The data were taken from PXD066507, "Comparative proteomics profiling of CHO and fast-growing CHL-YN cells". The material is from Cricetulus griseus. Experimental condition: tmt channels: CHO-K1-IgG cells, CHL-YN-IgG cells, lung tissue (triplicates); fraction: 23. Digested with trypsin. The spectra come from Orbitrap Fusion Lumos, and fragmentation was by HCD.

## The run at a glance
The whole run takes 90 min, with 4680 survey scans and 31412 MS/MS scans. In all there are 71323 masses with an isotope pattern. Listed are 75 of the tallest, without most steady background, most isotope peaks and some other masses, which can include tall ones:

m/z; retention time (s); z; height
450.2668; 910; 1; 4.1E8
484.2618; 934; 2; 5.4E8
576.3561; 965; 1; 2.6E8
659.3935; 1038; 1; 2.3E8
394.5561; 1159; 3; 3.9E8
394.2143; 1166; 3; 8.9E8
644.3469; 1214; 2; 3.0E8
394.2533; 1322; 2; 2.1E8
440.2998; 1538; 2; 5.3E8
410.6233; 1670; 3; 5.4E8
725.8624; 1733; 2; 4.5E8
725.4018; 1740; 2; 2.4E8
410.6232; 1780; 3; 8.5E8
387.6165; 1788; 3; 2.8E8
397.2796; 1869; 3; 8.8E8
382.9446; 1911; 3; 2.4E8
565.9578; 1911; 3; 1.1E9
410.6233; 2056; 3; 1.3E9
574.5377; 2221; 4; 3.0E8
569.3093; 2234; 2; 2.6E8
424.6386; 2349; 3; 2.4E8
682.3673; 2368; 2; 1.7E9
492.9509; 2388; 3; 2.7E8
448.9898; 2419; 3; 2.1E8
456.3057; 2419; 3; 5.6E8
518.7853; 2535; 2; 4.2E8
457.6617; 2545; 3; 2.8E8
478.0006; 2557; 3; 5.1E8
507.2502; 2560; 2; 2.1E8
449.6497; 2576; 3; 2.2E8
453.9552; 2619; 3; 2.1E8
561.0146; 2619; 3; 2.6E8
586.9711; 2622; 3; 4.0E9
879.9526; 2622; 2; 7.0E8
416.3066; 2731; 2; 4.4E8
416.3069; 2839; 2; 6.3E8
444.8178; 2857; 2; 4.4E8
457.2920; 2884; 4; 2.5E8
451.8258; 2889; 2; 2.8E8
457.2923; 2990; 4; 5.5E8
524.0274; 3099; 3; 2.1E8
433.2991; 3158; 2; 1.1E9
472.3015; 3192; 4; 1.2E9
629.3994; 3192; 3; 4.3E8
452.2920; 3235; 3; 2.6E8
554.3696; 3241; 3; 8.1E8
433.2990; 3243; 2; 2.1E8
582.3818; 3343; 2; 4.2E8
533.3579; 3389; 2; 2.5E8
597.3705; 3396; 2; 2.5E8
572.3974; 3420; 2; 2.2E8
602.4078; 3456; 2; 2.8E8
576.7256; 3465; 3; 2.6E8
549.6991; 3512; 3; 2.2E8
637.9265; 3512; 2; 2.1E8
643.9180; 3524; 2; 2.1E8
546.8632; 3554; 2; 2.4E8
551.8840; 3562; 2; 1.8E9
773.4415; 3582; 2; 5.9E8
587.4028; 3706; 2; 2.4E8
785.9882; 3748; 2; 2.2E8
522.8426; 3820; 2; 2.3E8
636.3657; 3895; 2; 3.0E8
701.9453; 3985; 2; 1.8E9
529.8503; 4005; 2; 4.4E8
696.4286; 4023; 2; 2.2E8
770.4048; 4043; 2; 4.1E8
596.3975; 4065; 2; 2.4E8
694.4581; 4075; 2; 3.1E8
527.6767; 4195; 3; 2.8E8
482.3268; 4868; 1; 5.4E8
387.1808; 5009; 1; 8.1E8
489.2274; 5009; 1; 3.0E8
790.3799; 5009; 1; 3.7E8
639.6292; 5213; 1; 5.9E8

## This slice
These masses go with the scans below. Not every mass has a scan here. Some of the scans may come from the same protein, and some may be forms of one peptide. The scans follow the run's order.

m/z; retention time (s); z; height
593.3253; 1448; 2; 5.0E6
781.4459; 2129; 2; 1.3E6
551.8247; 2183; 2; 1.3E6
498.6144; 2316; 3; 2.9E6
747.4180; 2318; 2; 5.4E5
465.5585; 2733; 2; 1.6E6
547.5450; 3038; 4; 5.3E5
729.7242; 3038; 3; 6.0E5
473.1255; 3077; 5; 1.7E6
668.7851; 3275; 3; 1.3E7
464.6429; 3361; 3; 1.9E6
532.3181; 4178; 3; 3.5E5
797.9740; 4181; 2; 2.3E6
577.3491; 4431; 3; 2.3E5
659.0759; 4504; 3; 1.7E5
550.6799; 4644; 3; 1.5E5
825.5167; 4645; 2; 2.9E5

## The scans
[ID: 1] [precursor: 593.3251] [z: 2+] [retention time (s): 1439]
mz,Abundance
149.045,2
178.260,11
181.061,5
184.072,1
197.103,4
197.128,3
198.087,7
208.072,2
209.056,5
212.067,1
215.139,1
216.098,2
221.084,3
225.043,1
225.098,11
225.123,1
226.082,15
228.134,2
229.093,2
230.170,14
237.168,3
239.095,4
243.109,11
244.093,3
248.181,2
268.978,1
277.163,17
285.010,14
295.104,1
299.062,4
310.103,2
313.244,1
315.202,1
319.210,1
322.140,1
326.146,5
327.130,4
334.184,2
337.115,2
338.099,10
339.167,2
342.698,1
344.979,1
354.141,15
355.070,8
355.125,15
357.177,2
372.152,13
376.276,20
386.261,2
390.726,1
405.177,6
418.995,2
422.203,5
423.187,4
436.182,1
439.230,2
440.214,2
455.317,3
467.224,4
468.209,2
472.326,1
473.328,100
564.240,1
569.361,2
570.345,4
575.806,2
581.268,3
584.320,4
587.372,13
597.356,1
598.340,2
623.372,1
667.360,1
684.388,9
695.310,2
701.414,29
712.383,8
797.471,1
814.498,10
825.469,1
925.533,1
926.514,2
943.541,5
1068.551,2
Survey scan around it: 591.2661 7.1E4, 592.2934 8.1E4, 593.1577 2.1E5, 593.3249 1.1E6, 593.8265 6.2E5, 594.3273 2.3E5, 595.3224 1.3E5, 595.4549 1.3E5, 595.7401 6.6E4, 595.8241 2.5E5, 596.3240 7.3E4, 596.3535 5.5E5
Fragment assignments: [(376.276, "y1 +K[+229.1629]"), (473.328, "y2 +P"), (587.372, "y3 +N"), (701.414, "y4 +N"), (814.498, "y5 +I"), (943.541, "y6 +E"), (243.109, "b2 +QN"), (372.152, "b3 +E"), (455.317, "y2-H2O"), (569.361, "y3-H2O"), (570.345, "y3-NH3"), (684.388, "y4-NH3"), (342.698, "y4-NH3++"), (797.471, "y5-NH3"), (925.533, "y6-H2O"), (926.514, "y6-NH3"), (225.098, "b2-H2O"), (226.082, "b2-NH3"), (354.141, "b3-H2O"), (355.125, "b3-NH3"), (467.224, "b4-H2O"), (468.209, "b4-NH3"), (581.268, "b5-H2O"), (695.310, "b6-H2O"), (584.320, "precursor-H2O++"), (216.098, "int NE-CO"), (228.134, "int IN"), (229.093, "int NN"), (244.093, "int NE"), (326.146, "int NNP"), (339.167, "int NEI-H2O"), (357.177, "int NEI"), (439.230, "int INNP"), (230.170, "cleaved tag")]
Sequences that fit: {"QNEINNPK[+229.1629]": "secure"}
Source protein: Splicing factor 3A subunit 1 (Sf3a1, G3I142)

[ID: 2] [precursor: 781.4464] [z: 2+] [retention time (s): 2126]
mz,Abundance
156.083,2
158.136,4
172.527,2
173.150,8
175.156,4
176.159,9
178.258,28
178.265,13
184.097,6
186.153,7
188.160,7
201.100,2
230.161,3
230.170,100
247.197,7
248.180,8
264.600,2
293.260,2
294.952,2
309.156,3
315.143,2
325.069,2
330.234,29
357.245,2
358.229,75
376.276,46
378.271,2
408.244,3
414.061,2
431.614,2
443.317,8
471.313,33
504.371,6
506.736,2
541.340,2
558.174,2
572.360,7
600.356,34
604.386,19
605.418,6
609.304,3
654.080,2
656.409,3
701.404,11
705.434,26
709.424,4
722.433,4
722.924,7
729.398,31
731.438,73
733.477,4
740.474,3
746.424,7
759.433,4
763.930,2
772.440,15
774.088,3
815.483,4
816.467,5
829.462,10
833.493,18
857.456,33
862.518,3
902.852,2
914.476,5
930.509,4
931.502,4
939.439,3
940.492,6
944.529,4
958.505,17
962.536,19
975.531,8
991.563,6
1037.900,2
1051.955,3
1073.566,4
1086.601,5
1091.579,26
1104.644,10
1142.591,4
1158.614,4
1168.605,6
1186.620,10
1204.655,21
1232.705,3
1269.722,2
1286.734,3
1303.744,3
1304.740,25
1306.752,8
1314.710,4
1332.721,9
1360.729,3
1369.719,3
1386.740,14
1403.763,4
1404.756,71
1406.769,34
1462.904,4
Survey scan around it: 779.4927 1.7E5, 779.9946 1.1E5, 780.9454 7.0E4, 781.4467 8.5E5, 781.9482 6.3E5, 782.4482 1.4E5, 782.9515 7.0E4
Fragment assignments: [(376.276, "y1 +K[+229.1629]"), (604.386, "y2 +K[+100.0160]"), (705.434, "y3 +T"), (833.493, "y4 +Q"), (962.536, "y5 +E"), (1091.579, "y6 +E"), (1204.655, "y7 +I"), (358.229, "b1 +[+229.1629]-Q"), (471.313, "b2 +I"), (600.356, "b3 +E"), (729.398, "b4 +E"), (857.456, "b5 +Q"), (958.505, "b6 +T"), (1186.620, "b7 +K[+100.0160]"), (815.483, "y4-H2O"), (816.467, "y4-NH3"), (408.244, "y4-H2O++"), (944.529, "y5-H2O"), (1073.566, "y6-H2O"), (940.492, "b6-H2O"), (1168.605, "b7-H2O"), (330.234, "a1"), (443.317, "a2"), (572.360, "a3"), (701.404, "a4"), (829.462, "a5"), (930.509, "a6"), (1158.614, "a7"), (772.440, "precursor-H2O++"), (230.170, "cleaved tag")]
Sequences that fit: {"[+229.1629]-QIEEQTK[+100.0160]K[+229.1629]": "probable"}
Source protein: Moesin (Msn, A0A8C2N5H4)

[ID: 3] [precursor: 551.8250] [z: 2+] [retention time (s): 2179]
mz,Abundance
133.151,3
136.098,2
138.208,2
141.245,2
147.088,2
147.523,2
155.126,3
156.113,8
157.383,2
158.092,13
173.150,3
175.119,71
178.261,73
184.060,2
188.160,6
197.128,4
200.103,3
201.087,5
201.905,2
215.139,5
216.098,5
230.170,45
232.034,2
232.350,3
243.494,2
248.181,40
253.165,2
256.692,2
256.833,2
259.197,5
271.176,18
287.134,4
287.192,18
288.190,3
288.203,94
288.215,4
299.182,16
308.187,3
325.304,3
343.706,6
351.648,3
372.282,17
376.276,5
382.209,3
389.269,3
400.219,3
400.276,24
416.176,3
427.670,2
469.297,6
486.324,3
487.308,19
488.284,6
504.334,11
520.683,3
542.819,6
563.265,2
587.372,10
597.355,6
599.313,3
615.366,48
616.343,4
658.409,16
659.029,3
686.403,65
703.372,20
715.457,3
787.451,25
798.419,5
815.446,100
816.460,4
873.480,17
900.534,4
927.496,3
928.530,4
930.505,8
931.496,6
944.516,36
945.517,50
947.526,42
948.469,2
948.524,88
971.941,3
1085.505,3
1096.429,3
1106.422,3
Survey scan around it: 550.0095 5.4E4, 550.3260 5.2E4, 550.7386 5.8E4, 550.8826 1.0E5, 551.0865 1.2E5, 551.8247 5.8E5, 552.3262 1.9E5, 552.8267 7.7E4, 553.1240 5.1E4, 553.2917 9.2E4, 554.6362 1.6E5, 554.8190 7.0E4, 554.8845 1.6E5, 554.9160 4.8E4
Fragment assignments: [(175.119, "y1 +R"), (288.203, "y2 +I"), (488.284, "y4 +AE"), (616.343, "y5 +Q"), (703.372, "y6 +S"), (816.460, "y7 +I"), (287.192, "b1 +[+229.1629]-G"), (400.276, "b2 +I"), (487.308, "b3 +S"), (615.366, "b4 +Q"), (686.403, "b5 +A"), (815.446, "b6 +E"), (928.530, "b7 +I"), (158.092, "y1-NH3"), (271.176, "y2-NH3"), (400.219, "y3-NH3"), (599.313, "y5-NH3"), (469.297, "b3-H2O"), (597.355, "b4-H2O"), (798.419, "b6-NH3"), (259.197, "a1"), (372.282, "a2"), (587.372, "a4"), (658.409, "a5"), (787.451, "a6"), (900.534, "a7"), (542.819, "precursor-H2O++"), (200.103, "int QA"), (201.087, "int AE"), (216.098, "int SQ"), (287.134, "int SQA"), (416.176, "int SQAE"), (230.170, "cleaved tag")]
Sequences that fit: {"[+229.1629]-GISQAEIR": "secure"}
Source protein: General transcription factor III C 1 (Gtf3c1, A0A8C2LGB1)

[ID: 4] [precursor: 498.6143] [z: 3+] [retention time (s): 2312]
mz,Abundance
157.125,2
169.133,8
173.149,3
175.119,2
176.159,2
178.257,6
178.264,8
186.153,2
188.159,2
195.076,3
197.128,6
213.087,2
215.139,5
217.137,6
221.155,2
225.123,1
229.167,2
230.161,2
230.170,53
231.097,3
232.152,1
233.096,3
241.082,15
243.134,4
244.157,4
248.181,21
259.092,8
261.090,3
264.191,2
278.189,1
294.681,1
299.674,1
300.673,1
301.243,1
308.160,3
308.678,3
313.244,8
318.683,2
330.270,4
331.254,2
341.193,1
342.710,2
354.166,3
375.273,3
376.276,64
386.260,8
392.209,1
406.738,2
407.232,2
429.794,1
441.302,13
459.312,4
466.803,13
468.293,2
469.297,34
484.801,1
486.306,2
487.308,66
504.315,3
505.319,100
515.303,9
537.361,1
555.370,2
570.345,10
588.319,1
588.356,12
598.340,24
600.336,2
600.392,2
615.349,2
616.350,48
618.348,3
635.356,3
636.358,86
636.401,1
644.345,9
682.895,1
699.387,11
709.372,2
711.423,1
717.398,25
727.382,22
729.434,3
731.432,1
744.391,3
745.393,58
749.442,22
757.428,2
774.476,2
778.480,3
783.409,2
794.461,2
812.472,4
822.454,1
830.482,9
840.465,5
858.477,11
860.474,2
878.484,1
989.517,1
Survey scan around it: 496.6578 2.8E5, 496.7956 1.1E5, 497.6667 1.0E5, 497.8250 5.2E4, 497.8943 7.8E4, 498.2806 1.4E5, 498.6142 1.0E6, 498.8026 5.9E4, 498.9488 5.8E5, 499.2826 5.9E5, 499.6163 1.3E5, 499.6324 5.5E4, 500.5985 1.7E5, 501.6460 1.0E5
Fragment assignments: [(376.276, "y1 +K[+229.1629]"), (505.319, "y2 +E"), (636.358, "y3 +M"), (318.683, "y3++"), (749.442, "y4 +L"), (878.484, "y5 +E"), (682.895, "y7++ +K[+229.1629]E"), (487.308, "b2 +EK[+229.1629]"), (244.157, "b2++"), (616.350, "b3 +E"), (308.678, "b3++"), (745.393, "b4 +E"), (858.477, "b5 +L"), (989.517, "b6 +M"), (618.348, "y3-H2O"), (731.432, "y4-H2O"), (860.474, "y5-H2O"), (469.297, "b2-H2O"), (598.340, "b3-H2O"), (299.674, "b3-H2O++"), (727.382, "b4-H2O"), (840.465, "b5-H2O"), (459.312, "a2"), (588.356, "a3"), (717.398, "a4"), (830.482, "a5"), (215.139, "int EL-CO"), (225.123, "int EL-H2O"), (231.097, "int EE-CO"), (233.096, "int ME-CO"), (241.082, "int EE-H2O"), (243.134, "int EL"), (259.092, "int EE"), (261.090, "int ME"), (729.434, "int K[+229.1629]EEL"), (230.170, "cleaved tag")]
Sequences that fit: {"EK[+229.1629]EELMEK[+229.1629]": "secure"}
Source protein: Moesin (Msn, A0A8C2N5H4)

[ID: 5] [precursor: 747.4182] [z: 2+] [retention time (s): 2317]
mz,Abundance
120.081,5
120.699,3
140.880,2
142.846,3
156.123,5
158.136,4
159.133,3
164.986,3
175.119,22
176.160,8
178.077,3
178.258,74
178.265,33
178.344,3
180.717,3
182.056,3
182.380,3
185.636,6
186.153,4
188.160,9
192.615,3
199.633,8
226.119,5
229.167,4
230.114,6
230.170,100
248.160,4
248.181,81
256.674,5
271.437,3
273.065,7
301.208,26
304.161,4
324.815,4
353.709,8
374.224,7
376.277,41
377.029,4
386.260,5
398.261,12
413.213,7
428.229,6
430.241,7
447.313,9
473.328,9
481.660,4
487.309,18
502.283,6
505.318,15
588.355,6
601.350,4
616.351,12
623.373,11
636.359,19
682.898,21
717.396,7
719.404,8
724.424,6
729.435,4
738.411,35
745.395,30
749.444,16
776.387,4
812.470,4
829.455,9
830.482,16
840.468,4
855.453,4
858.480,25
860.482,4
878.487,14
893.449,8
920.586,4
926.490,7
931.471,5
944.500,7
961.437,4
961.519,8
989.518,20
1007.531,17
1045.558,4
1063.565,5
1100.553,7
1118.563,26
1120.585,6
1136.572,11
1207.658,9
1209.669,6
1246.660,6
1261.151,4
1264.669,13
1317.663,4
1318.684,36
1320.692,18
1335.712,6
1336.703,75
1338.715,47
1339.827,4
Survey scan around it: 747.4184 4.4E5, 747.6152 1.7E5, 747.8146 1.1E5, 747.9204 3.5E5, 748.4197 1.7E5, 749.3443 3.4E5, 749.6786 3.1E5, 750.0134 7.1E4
Same neutral mass as scan 4, in a different charge state and at about the same time. Recurring here: that scan's b5, b6, y1, y2, y3, y4, y5 and y7++.
Fragment assignments: [(376.277, "y1 +K[+229.1629]"), (505.318, "y2 +E"), (636.359, "y3 +M"), (749.444, "y4 +L"), (878.487, "y5 +E"), (1007.531, "y6 +E"), (682.898, "y7++ +K[+229.1629]"), (487.309, "b2 +EK[+229.1629]"), (616.351, "b3 +E"), (745.395, "b4 +E"), (858.480, "b5 +L"), (989.518, "b6 +M"), (1118.563, "b7 +E"), (860.482, "y5-H2O"), (840.468, "b5-H2O"), (1100.553, "b7-H2O"), (588.355, "a3"), (717.396, "a4"), (830.482, "a5"), (961.519, "a6"), (738.411, "precursor-H2O++"), (729.435, "int K[+229.1629]EEL"), (230.170, "cleaved tag")]
Sequences that fit: {"EK[+229.1629]EELMEK[+229.1629]": "secure"}
Source protein: Moesin (Msn, A0A8C2N5H4)

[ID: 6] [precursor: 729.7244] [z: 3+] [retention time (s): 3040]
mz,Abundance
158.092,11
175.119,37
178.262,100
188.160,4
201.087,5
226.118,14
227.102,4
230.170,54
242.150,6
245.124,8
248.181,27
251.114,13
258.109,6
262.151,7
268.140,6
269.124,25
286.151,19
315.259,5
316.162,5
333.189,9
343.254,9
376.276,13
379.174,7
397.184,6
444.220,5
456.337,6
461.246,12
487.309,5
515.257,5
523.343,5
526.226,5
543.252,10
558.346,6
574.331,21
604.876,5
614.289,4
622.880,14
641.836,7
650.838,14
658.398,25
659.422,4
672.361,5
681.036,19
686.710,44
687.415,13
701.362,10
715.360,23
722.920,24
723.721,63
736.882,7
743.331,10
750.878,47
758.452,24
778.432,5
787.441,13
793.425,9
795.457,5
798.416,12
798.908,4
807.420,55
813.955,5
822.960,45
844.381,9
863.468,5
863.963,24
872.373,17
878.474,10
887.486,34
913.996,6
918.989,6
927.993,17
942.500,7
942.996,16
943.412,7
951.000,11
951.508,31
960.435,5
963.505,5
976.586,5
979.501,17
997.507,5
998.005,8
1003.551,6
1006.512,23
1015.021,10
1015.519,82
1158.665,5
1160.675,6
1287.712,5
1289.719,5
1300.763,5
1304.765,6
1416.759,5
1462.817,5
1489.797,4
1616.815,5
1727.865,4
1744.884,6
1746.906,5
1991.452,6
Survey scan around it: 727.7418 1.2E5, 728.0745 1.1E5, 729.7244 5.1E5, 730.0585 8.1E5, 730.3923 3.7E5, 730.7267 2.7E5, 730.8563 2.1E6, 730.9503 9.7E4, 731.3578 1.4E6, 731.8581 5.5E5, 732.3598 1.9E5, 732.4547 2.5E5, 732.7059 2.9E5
Fragment assignments: [(175.119, "y1 +R"), (262.151, "y2 +S"), (333.189, "y3 +A"), (461.246, "y4 +Q"), (574.331, "y5 +L"), (687.415, "y6 +L"), (758.452, "y7 +A"), (887.486, "y8 +E"), (622.880, "y9++ +K[+229.1629]"), (658.398, "y10++ +A"), (722.920, "y11++ +E"), (787.441, "y12++ +E"), (822.960, "y13++ +A"), (951.508, "y15++ +QE"), (686.710, "y16+++ +R"), (286.151, "b2 +ER"), (543.252, "b4 +QE"), (614.289, "b5 +A"), (743.331, "b6 +E"), (872.373, "b7 +E"), (943.412, "b8 +A"), (650.838, "b9++ +K[+229.1629]"), (715.360, "b10++ +E"), (750.878, "b11++ +A"), (807.420, "b12++ +L"), (863.963, "b13++ +L"), (927.993, "b14++ +Q"), (963.505, "b15++ +A"), (158.092, "y1-NH3"), (245.124, "y2-NH3"), (316.162, "y3-NH3"), (444.220, "y4-NH3"), (778.432, "y12-H2O++"), (813.955, "y13-H2O++"), (878.474, "y14-H2O++"), (942.500, "y15-H2O++"), (942.996, "y15-NH3++"), (268.140, "b2-H2O"), (269.124, "b2-NH3"), (397.184, "b3-NH3"), (526.226, "b4-NH3"), (641.836, "b9-H2O++"), (798.416, "b12-H2O++"), (798.908, "b12-NH3++"), (918.989, "b14-H2O++"), (515.257, "a4"), (844.381, "a7"), (723.721, "precursor-H2O+++"), (201.087, "int EA"), (242.150, "int LQ"), (258.109, "int QE"), (487.309, "int K[+229.1629]E"), (558.346, "int EAK[+229.1629]"), (230.170, "cleaved tag")]
Sequences that fit: {"ERQEAEEAK[+229.1629]EALLQASR": "secure"}
Source protein: Moesin (Msn, A0A8C2N5H4)

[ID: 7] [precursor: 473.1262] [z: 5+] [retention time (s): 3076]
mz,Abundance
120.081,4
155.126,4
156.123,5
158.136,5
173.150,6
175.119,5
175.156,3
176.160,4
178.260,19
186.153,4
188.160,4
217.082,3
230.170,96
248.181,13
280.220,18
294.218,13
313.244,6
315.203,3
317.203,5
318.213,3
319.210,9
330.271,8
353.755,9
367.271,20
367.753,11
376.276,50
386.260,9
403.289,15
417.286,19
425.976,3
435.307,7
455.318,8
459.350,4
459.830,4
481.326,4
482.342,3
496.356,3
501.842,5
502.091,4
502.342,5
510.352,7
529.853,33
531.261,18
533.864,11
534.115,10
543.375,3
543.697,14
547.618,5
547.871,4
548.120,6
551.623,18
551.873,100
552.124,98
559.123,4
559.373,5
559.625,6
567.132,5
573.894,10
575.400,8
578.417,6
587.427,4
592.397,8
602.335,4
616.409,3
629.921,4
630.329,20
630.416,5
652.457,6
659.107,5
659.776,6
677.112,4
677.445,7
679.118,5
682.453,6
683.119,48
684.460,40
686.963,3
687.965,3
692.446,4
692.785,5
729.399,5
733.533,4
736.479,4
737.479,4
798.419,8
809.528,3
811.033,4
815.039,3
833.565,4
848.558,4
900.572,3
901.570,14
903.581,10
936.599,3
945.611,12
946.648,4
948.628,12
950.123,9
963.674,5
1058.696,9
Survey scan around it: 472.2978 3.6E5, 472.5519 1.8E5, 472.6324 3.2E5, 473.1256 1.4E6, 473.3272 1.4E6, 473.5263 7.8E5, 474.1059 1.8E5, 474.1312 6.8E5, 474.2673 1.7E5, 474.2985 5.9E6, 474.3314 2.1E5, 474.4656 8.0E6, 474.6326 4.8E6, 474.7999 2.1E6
Fragment assignments: [(376.276, "y1 +K[+229.1629]"), (733.533, "y2 +K[+229.1629]"), (367.271, "y2++"), (848.558, "y3 +D"), (481.326, "y4++ +I"), (1058.696, "y5 +P"), (529.853, "y5++"), (510.352, "y7+++ +IK[+229.1629]"), (543.375, "y8+++ +V"), (592.397, "y9+++ +F"), (587.427, "b1 +[+229.1629]-K[+229.1629]"), (294.218, "b1++"), (367.753, "b2++ +F"), (833.565, "b3 +V"), (417.286, "b3++"), (946.648, "b4 +I"), (652.457, "b5++ +K[+229.1629]"), (435.307, "b5+++"), (815.039, "b8++ +PID"), (543.697, "b8+++"), (120.081, "immonium F"), (230.170, "cleaved tag")]
Sequences that fit: {"[+229.1629]-K[+229.1629]FVIK[+229.1629]PIDK[+229.1629]K[+229.1629]": "secure"}
Source protein: Moesin (Msn, A0A8C2N5H4)

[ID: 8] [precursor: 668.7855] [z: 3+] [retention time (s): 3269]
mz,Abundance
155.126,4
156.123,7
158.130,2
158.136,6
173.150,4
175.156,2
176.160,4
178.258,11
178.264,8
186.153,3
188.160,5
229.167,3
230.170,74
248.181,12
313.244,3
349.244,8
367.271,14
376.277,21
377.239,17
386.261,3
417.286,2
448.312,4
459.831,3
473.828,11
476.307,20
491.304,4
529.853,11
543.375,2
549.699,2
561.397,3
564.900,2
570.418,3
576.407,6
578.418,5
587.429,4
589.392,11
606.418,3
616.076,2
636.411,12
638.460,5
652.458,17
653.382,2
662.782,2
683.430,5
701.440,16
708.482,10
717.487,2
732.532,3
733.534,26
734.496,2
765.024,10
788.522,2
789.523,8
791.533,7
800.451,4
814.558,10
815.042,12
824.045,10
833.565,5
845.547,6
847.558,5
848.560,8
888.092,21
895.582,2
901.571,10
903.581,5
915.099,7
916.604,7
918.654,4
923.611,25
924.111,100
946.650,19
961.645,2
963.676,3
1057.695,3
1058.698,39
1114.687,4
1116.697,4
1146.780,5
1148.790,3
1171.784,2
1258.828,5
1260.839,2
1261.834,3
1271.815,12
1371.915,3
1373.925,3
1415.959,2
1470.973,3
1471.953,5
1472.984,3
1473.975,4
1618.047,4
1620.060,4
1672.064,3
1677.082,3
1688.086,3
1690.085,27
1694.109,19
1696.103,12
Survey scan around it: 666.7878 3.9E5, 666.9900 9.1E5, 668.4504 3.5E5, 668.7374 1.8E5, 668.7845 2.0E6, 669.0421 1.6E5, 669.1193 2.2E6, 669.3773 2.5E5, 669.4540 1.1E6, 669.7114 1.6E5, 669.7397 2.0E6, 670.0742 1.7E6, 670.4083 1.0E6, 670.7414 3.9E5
Compared with scan 7, this peptide measures about 357.26 Da lighter. Shared peaks include scan 7's y1, y2, y2++, y3, y5, y5++ and y8+++. Moved by the same mass, divided by the ion's charge: that scan's b3 to 476.307 (b2 here), b4 to 589.392 (b3 here), b5++ to 473.828 (b4++ here), b8++ to 636.411 (b7++ here).
Fragment assignments: [(376.277, "y1 +K[+229.1629]"), (733.534, "y2 +K[+229.1629]"), (367.271, "y2++"), (848.560, "y3 +D"), (961.645, "y4 +I"), (1058.698, "y5 +P"), (529.853, "y5++"), (1415.959, "y6 +K[+229.1629]"), (708.482, "y6++"), (765.024, "y7++ +I"), (814.558, "y8++ +V"), (543.375, "y8+++"), (377.239, "b1 +[+229.1629]-F"), (476.307, "b2 +V"), (589.392, "b3 +I"), (946.650, "b4 +K[+229.1629]"), (473.828, "b4++"), (1271.815, "b7 +PID"), (636.411, "b7++"), (815.042, "b8++ +K[+229.1629]"), (349.244, "a1"), (448.312, "a2"), (561.397, "a3"), (918.654, "a4"), (662.782, "precursor-H2O+++"), (570.418, "int VIK[+229.1629]"), (683.430, "int K[+229.1629]PID"), (230.170, "cleaved tag")]
Sequences that fit: {"[+229.1629]-FVIK[+229.1629]PIDK[+229.1629]K[+229.1629]": "secure"}
Source protein: Moesin (Msn, A0A8C2N5H4)

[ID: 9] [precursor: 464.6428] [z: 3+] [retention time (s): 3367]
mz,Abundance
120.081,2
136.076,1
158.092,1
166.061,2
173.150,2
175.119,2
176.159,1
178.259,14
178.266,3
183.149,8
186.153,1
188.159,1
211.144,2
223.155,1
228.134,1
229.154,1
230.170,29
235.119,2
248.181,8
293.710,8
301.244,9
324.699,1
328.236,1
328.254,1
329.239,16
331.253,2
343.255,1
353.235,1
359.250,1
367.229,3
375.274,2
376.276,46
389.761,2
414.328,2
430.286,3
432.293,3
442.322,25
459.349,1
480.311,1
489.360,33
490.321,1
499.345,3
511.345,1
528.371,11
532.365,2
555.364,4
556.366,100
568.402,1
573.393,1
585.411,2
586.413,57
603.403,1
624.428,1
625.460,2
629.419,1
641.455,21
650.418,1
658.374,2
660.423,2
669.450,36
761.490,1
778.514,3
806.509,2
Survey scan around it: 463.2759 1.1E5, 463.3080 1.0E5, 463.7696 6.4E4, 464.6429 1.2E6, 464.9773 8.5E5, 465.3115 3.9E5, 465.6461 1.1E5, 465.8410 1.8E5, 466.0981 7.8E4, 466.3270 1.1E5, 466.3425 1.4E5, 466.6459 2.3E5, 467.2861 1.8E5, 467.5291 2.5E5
Fragment assignments: [(376.276, "y1 +K[+229.1629]"), (489.360, "y2 +L"), (586.413, "y3 +P"), (293.710, "y3++"), (329.239, "b1 +[+229.1629]-V"), (442.322, "b2 +L"), (556.366, "b3 +N"), (669.450, "b4 +L"), (806.509, "b5 +H"), (359.250, "y1-NH3"), (568.402, "y3-H2O"), (301.244, "a1"), (414.328, "a2"), (528.371, "a3"), (641.455, "a4"), (778.514, "a5"), (183.149, "int PL-CO"), (211.144, "int PL"), (228.134, "int LN"), (235.119, "int HP"), (230.170, "cleaved tag")]
Sequences that fit: {"[+229.1629]-VLNLHPLK[+229.1629]": "secure"}
Source protein: General transcription factor III C 1 (Gtf3c1, A0A8C2LGB1)

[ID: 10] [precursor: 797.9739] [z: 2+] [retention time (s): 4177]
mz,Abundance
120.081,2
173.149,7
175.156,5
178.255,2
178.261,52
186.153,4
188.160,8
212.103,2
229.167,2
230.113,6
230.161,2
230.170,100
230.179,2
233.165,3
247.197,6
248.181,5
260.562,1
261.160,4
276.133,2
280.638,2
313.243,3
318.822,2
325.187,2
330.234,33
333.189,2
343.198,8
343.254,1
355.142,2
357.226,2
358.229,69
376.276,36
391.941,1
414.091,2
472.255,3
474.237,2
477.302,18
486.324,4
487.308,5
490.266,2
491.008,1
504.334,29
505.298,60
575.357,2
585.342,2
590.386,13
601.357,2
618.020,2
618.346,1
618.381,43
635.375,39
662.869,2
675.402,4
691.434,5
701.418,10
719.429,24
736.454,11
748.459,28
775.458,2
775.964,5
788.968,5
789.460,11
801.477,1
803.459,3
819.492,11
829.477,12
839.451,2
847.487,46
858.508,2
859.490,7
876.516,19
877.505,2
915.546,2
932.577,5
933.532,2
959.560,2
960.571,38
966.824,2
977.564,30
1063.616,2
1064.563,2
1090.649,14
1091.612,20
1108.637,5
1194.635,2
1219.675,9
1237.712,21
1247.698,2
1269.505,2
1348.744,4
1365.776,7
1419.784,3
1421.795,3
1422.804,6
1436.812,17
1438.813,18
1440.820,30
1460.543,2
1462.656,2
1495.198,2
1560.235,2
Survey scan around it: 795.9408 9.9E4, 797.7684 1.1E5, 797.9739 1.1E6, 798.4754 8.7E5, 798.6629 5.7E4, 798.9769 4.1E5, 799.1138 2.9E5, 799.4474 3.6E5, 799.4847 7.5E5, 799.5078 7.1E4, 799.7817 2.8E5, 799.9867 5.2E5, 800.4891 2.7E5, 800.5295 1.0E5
Fragment assignments: [(376.276, "y1 +K[+229.1629]"), (504.334, "y2 +Q"), (635.375, "y3 +M"), (748.459, "y4 +L"), (876.516, "y5 +Q"), (977.564, "y6 +T"), (1090.649, "y7 +L"), (1237.712, "y8 +F"), (358.229, "b1 +[+229.1629]-Q"), (505.298, "b2 +F"), (618.381, "b3 +L"), (719.429, "b4 +T"), (847.487, "b5 +Q"), (960.571, "b6 +L"), (1091.612, "b7 +M"), (1219.675, "b8 +Q"), (486.324, "y2-H2O"), (487.308, "y2-NH3"), (618.346, "y3-NH3"), (859.490, "y5-NH3"), (959.560, "y6-H2O"), (601.357, "b3-NH3"), (701.418, "b4-H2O"), (829.477, "b5-H2O"), (330.234, "a1"), (477.302, "a2"), (590.386, "a3"), (691.434, "a4"), (819.492, "a5"), (932.577, "a6"), (1063.616, "a7"), (788.968, "precursor-H2O++"), (789.460, "precursor-NH3++"), (212.103, "int TQ-H2O"), (230.113, "int TQ"), (233.165, "int FL-CO"), (261.160, "int FL"), (325.187, "int LTQ-H2O"), (343.198, "int LTQ"), (474.237, "int TQLM"), (490.266, "int FLTQ"), (120.081, "immonium F"), (230.170, "cleaved tag")]
Sequences that fit: {"[+229.1629]-QFLTQLMQK[+229.1629]": "secure"}
Source protein: Splicing factor 3A subunit 1 (Sf3a1, G3I142)

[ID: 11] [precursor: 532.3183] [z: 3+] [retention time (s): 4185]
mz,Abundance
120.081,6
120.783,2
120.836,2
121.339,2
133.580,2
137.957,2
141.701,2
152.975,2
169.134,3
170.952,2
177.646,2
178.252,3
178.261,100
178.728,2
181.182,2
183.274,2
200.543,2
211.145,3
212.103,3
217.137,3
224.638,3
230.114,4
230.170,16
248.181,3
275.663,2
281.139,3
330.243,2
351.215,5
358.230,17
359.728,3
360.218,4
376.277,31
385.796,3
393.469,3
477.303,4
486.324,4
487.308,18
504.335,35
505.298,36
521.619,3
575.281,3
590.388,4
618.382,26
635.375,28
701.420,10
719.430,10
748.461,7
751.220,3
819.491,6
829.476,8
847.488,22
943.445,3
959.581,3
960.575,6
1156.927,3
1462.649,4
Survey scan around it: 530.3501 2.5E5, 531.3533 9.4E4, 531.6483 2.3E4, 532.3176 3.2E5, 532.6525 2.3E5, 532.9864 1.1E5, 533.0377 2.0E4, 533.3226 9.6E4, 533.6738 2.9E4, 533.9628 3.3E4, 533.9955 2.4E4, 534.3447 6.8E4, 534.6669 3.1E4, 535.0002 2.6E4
Same neutral mass as scan 10, at another charge and at about the same time. The peaks in common include that scan's b3, b4, b5, b6, y1, y2, y3 and y4.
Fragment assignments: [(376.277, "y1 +K[+229.1629]"), (504.335, "y2 +Q"), (635.375, "y3 +M"), (748.461, "y4 +L"), (358.230, "b1 +[+229.1629]-Q"), (505.298, "b2 +F"), (618.382, "b3 +L"), (719.430, "b4 +T"), (847.488, "b5 +Q"), (960.575, "b6 +L"), (486.324, "y2-H2O"), (487.308, "y2-NH3"), (701.420, "b4-H2O"), (829.476, "b5-H2O"), (477.303, "a2"), (590.388, "a3"), (819.491, "a5"), (212.103, "int TQ-H2O"), (230.114, "int TQ"), (120.081, "immonium F"), (230.170, "cleaved tag")]
Sequences that fit: {"[+229.1629]-QFLTQLMQK[+229.1629]": "secure"}
Source protein: Splicing factor 3A subunit 1 (Sf3a1, G3I142)

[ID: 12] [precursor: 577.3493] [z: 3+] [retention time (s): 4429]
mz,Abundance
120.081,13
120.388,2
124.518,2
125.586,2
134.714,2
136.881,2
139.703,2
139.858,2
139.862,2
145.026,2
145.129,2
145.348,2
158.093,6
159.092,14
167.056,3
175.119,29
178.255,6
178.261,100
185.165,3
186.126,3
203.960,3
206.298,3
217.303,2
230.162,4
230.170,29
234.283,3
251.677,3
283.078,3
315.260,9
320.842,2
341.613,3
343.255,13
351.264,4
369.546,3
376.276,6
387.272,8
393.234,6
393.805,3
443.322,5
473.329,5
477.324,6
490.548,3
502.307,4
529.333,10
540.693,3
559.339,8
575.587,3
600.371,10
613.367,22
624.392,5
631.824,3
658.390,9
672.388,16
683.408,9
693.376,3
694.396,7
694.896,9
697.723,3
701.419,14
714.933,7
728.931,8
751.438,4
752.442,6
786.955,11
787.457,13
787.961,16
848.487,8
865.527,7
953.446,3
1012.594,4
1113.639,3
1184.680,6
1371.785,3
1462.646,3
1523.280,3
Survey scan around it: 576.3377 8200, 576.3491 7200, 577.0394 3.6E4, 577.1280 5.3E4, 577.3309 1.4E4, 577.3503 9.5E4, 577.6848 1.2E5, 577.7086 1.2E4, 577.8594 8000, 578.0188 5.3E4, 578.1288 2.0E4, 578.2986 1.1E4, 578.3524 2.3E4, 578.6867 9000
Fragment assignments: [(175.119, "y1 +R"), (387.272, "y3 +LV"), (613.367, "y5 +PE"), (694.396, "y11++"), (343.255, "b1 +[+229.1629]-I"), (529.333, "b2 +W"), (600.371, "b3 +A"), (701.419, "b4 +T"), (848.487, "b5 +F"), (559.339, "b7++ +LR"), (672.388, "b9++ +PE"), (728.931, "b10++ +L"), (158.093, "y1-NH3"), (752.442, "y6-NH3"), (865.527, "y7-NH3"), (1012.594, "y8-NH3"), (1113.639, "y9-NH3"), (1184.680, "y10-NH3"), (683.408, "b4-H2O"), (315.260, "a1"), (120.081, "immonium F"), (159.092, "immonium W"), (230.170, "cleaved tag"), (694.896, "y11++ M+1")]
Sequences that fit: {"[+229.1629]-IWATFLRPELVR": "secure"}
Source protein: NADP-dependent oxidoreductase domain-containing protein (LOC100768090, A0A8C2LMZ2)

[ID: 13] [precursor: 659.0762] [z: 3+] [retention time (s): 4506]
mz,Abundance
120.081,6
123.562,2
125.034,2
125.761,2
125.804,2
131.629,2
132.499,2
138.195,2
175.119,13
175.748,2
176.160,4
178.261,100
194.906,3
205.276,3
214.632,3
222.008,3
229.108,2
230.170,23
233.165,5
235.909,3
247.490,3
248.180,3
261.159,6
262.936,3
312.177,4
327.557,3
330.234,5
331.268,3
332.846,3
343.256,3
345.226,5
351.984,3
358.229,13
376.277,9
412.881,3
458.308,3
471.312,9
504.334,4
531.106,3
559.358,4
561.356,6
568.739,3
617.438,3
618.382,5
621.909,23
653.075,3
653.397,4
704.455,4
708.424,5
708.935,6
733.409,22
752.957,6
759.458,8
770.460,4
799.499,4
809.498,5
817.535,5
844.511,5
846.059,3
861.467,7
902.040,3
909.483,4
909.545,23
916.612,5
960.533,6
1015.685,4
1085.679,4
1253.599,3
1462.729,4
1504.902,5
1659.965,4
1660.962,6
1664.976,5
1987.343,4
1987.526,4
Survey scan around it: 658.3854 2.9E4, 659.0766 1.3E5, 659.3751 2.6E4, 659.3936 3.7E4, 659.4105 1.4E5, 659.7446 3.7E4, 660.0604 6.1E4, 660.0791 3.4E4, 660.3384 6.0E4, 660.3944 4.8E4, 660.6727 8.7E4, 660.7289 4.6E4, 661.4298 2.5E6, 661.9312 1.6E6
Fragment assignments: [(175.119, "y1 +R"), (345.226, "y3 +GL"), (458.308, "y4 +I"), (559.358, "y5 +T"), (916.612, "y6 +K[+229.1629]"), (1015.685, "y7 +V"), (621.909, "y9++ +QV"), (1504.902, "y11 +FD"), (752.957, "y11++"), (809.498, "y12++ +L"), (358.229, "b1 +[+229.1629]-Q"), (471.312, "b2 +L"), (618.382, "b3 +F"), (733.409, "b4 +D"), (861.467, "b5 +Q"), (960.533, "b6 +V"), (708.935, "b8++ +VK[+229.1629]"), (759.458, "b9++ +T"), (844.511, "b11++ +IG"), (330.234, "a1"), (653.075, "precursor-H2O+++"), (653.397, "precursor-NH3+++"), (120.081, "immonium F"), (230.170, "cleaved tag")]
Sequences that fit: {"[+229.1629]-QLFDQVVK[+229.1629]TIGLR": "secure"}
Source protein: Moesin (Msn, A0A8C2N5H4)

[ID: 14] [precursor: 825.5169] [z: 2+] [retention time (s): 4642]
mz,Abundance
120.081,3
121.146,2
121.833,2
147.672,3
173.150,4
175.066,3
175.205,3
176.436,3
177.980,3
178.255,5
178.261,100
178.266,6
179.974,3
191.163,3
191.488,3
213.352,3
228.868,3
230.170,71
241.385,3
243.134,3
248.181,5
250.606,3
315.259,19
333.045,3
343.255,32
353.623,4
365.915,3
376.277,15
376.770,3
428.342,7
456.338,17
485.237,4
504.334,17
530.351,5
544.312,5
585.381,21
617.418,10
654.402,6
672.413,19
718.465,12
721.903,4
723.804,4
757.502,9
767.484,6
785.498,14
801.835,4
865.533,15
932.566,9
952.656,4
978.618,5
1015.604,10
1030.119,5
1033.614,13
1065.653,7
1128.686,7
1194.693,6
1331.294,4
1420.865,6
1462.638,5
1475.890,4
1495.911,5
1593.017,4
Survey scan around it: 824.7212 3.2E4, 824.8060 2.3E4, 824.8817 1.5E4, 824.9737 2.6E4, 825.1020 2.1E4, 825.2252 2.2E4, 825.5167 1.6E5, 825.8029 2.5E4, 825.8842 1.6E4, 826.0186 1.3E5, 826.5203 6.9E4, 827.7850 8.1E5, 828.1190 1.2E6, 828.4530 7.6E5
Fragment assignments: [(376.277, "y1 +K[+229.1629]"), (504.334, "y2 +Q"), (617.418, "y3 +I"), (718.465, "y4 +T"), (865.533, "y5 +F"), (978.618, "y6 +L"), (1065.653, "y7 +S"), (1194.693, "y8 +E"), (343.255, "b1 +[+229.1629]-L"), (456.338, "b2 +I"), (585.381, "b3 +E"), (672.413, "b4 +S"), (785.498, "b5 +L"), (932.566, "b6 +F"), (1033.614, "b7 +T"), (767.484, "b5-H2O"), (1015.604, "b7-H2O"), (1128.686, "b8-H2O"), (315.259, "a1"), (428.342, "a2"), (757.502, "a5"), (243.134, "int IE"), (120.081, "immonium F"), (230.170, "cleaved tag")]
Sequences that fit: {"[+229.1629]-LIESLFTIQK[+229.1629]": "secure"}
Source protein: General transcription factor III C 1 (Gtf3c1, A0A8C2LGB1)

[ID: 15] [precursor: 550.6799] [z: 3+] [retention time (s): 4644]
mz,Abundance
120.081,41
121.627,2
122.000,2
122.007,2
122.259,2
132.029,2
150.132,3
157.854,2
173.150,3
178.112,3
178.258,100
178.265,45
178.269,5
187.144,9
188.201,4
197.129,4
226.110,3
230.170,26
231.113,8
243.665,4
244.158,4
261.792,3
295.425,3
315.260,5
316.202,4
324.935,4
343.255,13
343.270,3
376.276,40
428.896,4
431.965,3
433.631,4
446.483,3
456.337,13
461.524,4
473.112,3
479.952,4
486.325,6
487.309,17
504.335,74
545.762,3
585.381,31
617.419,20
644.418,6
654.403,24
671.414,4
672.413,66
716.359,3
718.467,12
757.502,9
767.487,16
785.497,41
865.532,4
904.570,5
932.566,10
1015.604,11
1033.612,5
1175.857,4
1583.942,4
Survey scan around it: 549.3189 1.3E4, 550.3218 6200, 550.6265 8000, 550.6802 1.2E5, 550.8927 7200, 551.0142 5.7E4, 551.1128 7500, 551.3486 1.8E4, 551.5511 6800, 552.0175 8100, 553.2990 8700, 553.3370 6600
The same neutral mass as scan 14, at another charge and at about the same time. Recurring here: scan 14's b5, b6, b7, y1, y2, y3, y4 and y5.
Fragment assignments: [(376.276, "y1 +K[+229.1629]"), (504.335, "y2 +Q"), (617.419, "y3 +I"), (718.467, "y4 +T"), (865.532, "y5 +F"), (343.255, "b1 +[+229.1629]-L"), (456.337, "b2 +I"), (585.381, "b3 +E"), (672.413, "b4 +S"), (785.497, "b5 +L"), (932.566, "b6 +F"), (1033.612, "b7 +T"), (486.325, "y2-H2O"), (487.309, "y2-NH3"), (244.158, "y2-NH3++"), (767.487, "b5-H2O"), (1015.604, "b7-H2O"), (315.260, "a1"), (644.418, "a4"), (757.502, "a5"), (904.570, "a6"), (120.081, "immonium F"), (230.170, "cleaved tag")]
Sequences that fit: {"[+229.1629]-LIESLFTIQK[+229.1629]": "secure"}
Source protein: General transcription factor III C 1 (Gtf3c1, A0A8C2LGB1)

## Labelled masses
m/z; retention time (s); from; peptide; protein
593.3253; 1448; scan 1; QNEINNPK[+229.1629]; Sf3a1
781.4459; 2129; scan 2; [+229.1629]-QIEEQTK[+100.0160]K[+229.1629]; Msn
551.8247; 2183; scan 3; [+229.1629]-GISQAEIR; Gtf3c1
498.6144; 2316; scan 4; EK[+229.1629]EELMEK[+229.1629]; Msn
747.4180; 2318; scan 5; EK[+229.1629]EELMEK[+229.1629]; Msn
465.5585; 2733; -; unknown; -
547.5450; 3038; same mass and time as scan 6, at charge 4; ERQEAEEAK[+229.1629]EALLQASR; Msn
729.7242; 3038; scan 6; ERQEAEEAK[+229.1629]EALLQASR; Msn
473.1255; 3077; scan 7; [+229.1629]-K[+229.1629]FVIK[+229.1629]PIDK[+229.1629]K[+229.1629]; Msn
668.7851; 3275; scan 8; [+229.1629]-FVIK[+229.1629]PIDK[+229.1629]K[+229.1629]; Msn
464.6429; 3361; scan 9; [+229.1629]-VLNLHPLK[+229.1629]; Gtf3c1
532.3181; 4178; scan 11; [+229.1629]-QFLTQLMQK[+229.1629]; Sf3a1
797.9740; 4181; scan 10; [+229.1629]-QFLTQLMQK[+229.1629]; Sf3a1
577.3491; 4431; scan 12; [+229.1629]-IWATFLRPELVR; NADP-dependent oxidoreductase domain-containing protein (A0A8C2LMZ2)
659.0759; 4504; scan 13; [+229.1629]-QLFDQVVK[+229.1629]TIGLR; Msn
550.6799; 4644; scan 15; [+229.1629]-LIESLFTIQK[+229.1629]; Gtf3c1
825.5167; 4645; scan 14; [+229.1629]-LIESLFTIQK[+229.1629]; Gtf3c1

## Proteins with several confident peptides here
- Scans 1, 10 and 11: 2 peptides of Splicing factor 3A subunit 1 (Sf3a1, G3I142). These scans cover residues 73-80 and 180-188 of its 793 residues.
- Scans 2, 4, 5, 6, 7, 8 and 13: 6 peptides of Moesin (Msn, A0A8C2N5H4). These scans cover residues 28-40, 254-263, 343-350, 353-360 and 392-408 of its 577 residues.
- Scans 3, 9, 14 and 15: 3 peptides of General transcription factor III C 1 (Gtf3c1, A0A8C2LGB1). These scans cover residues 386-393, 524-531 and 631-640 of its 2106 residues.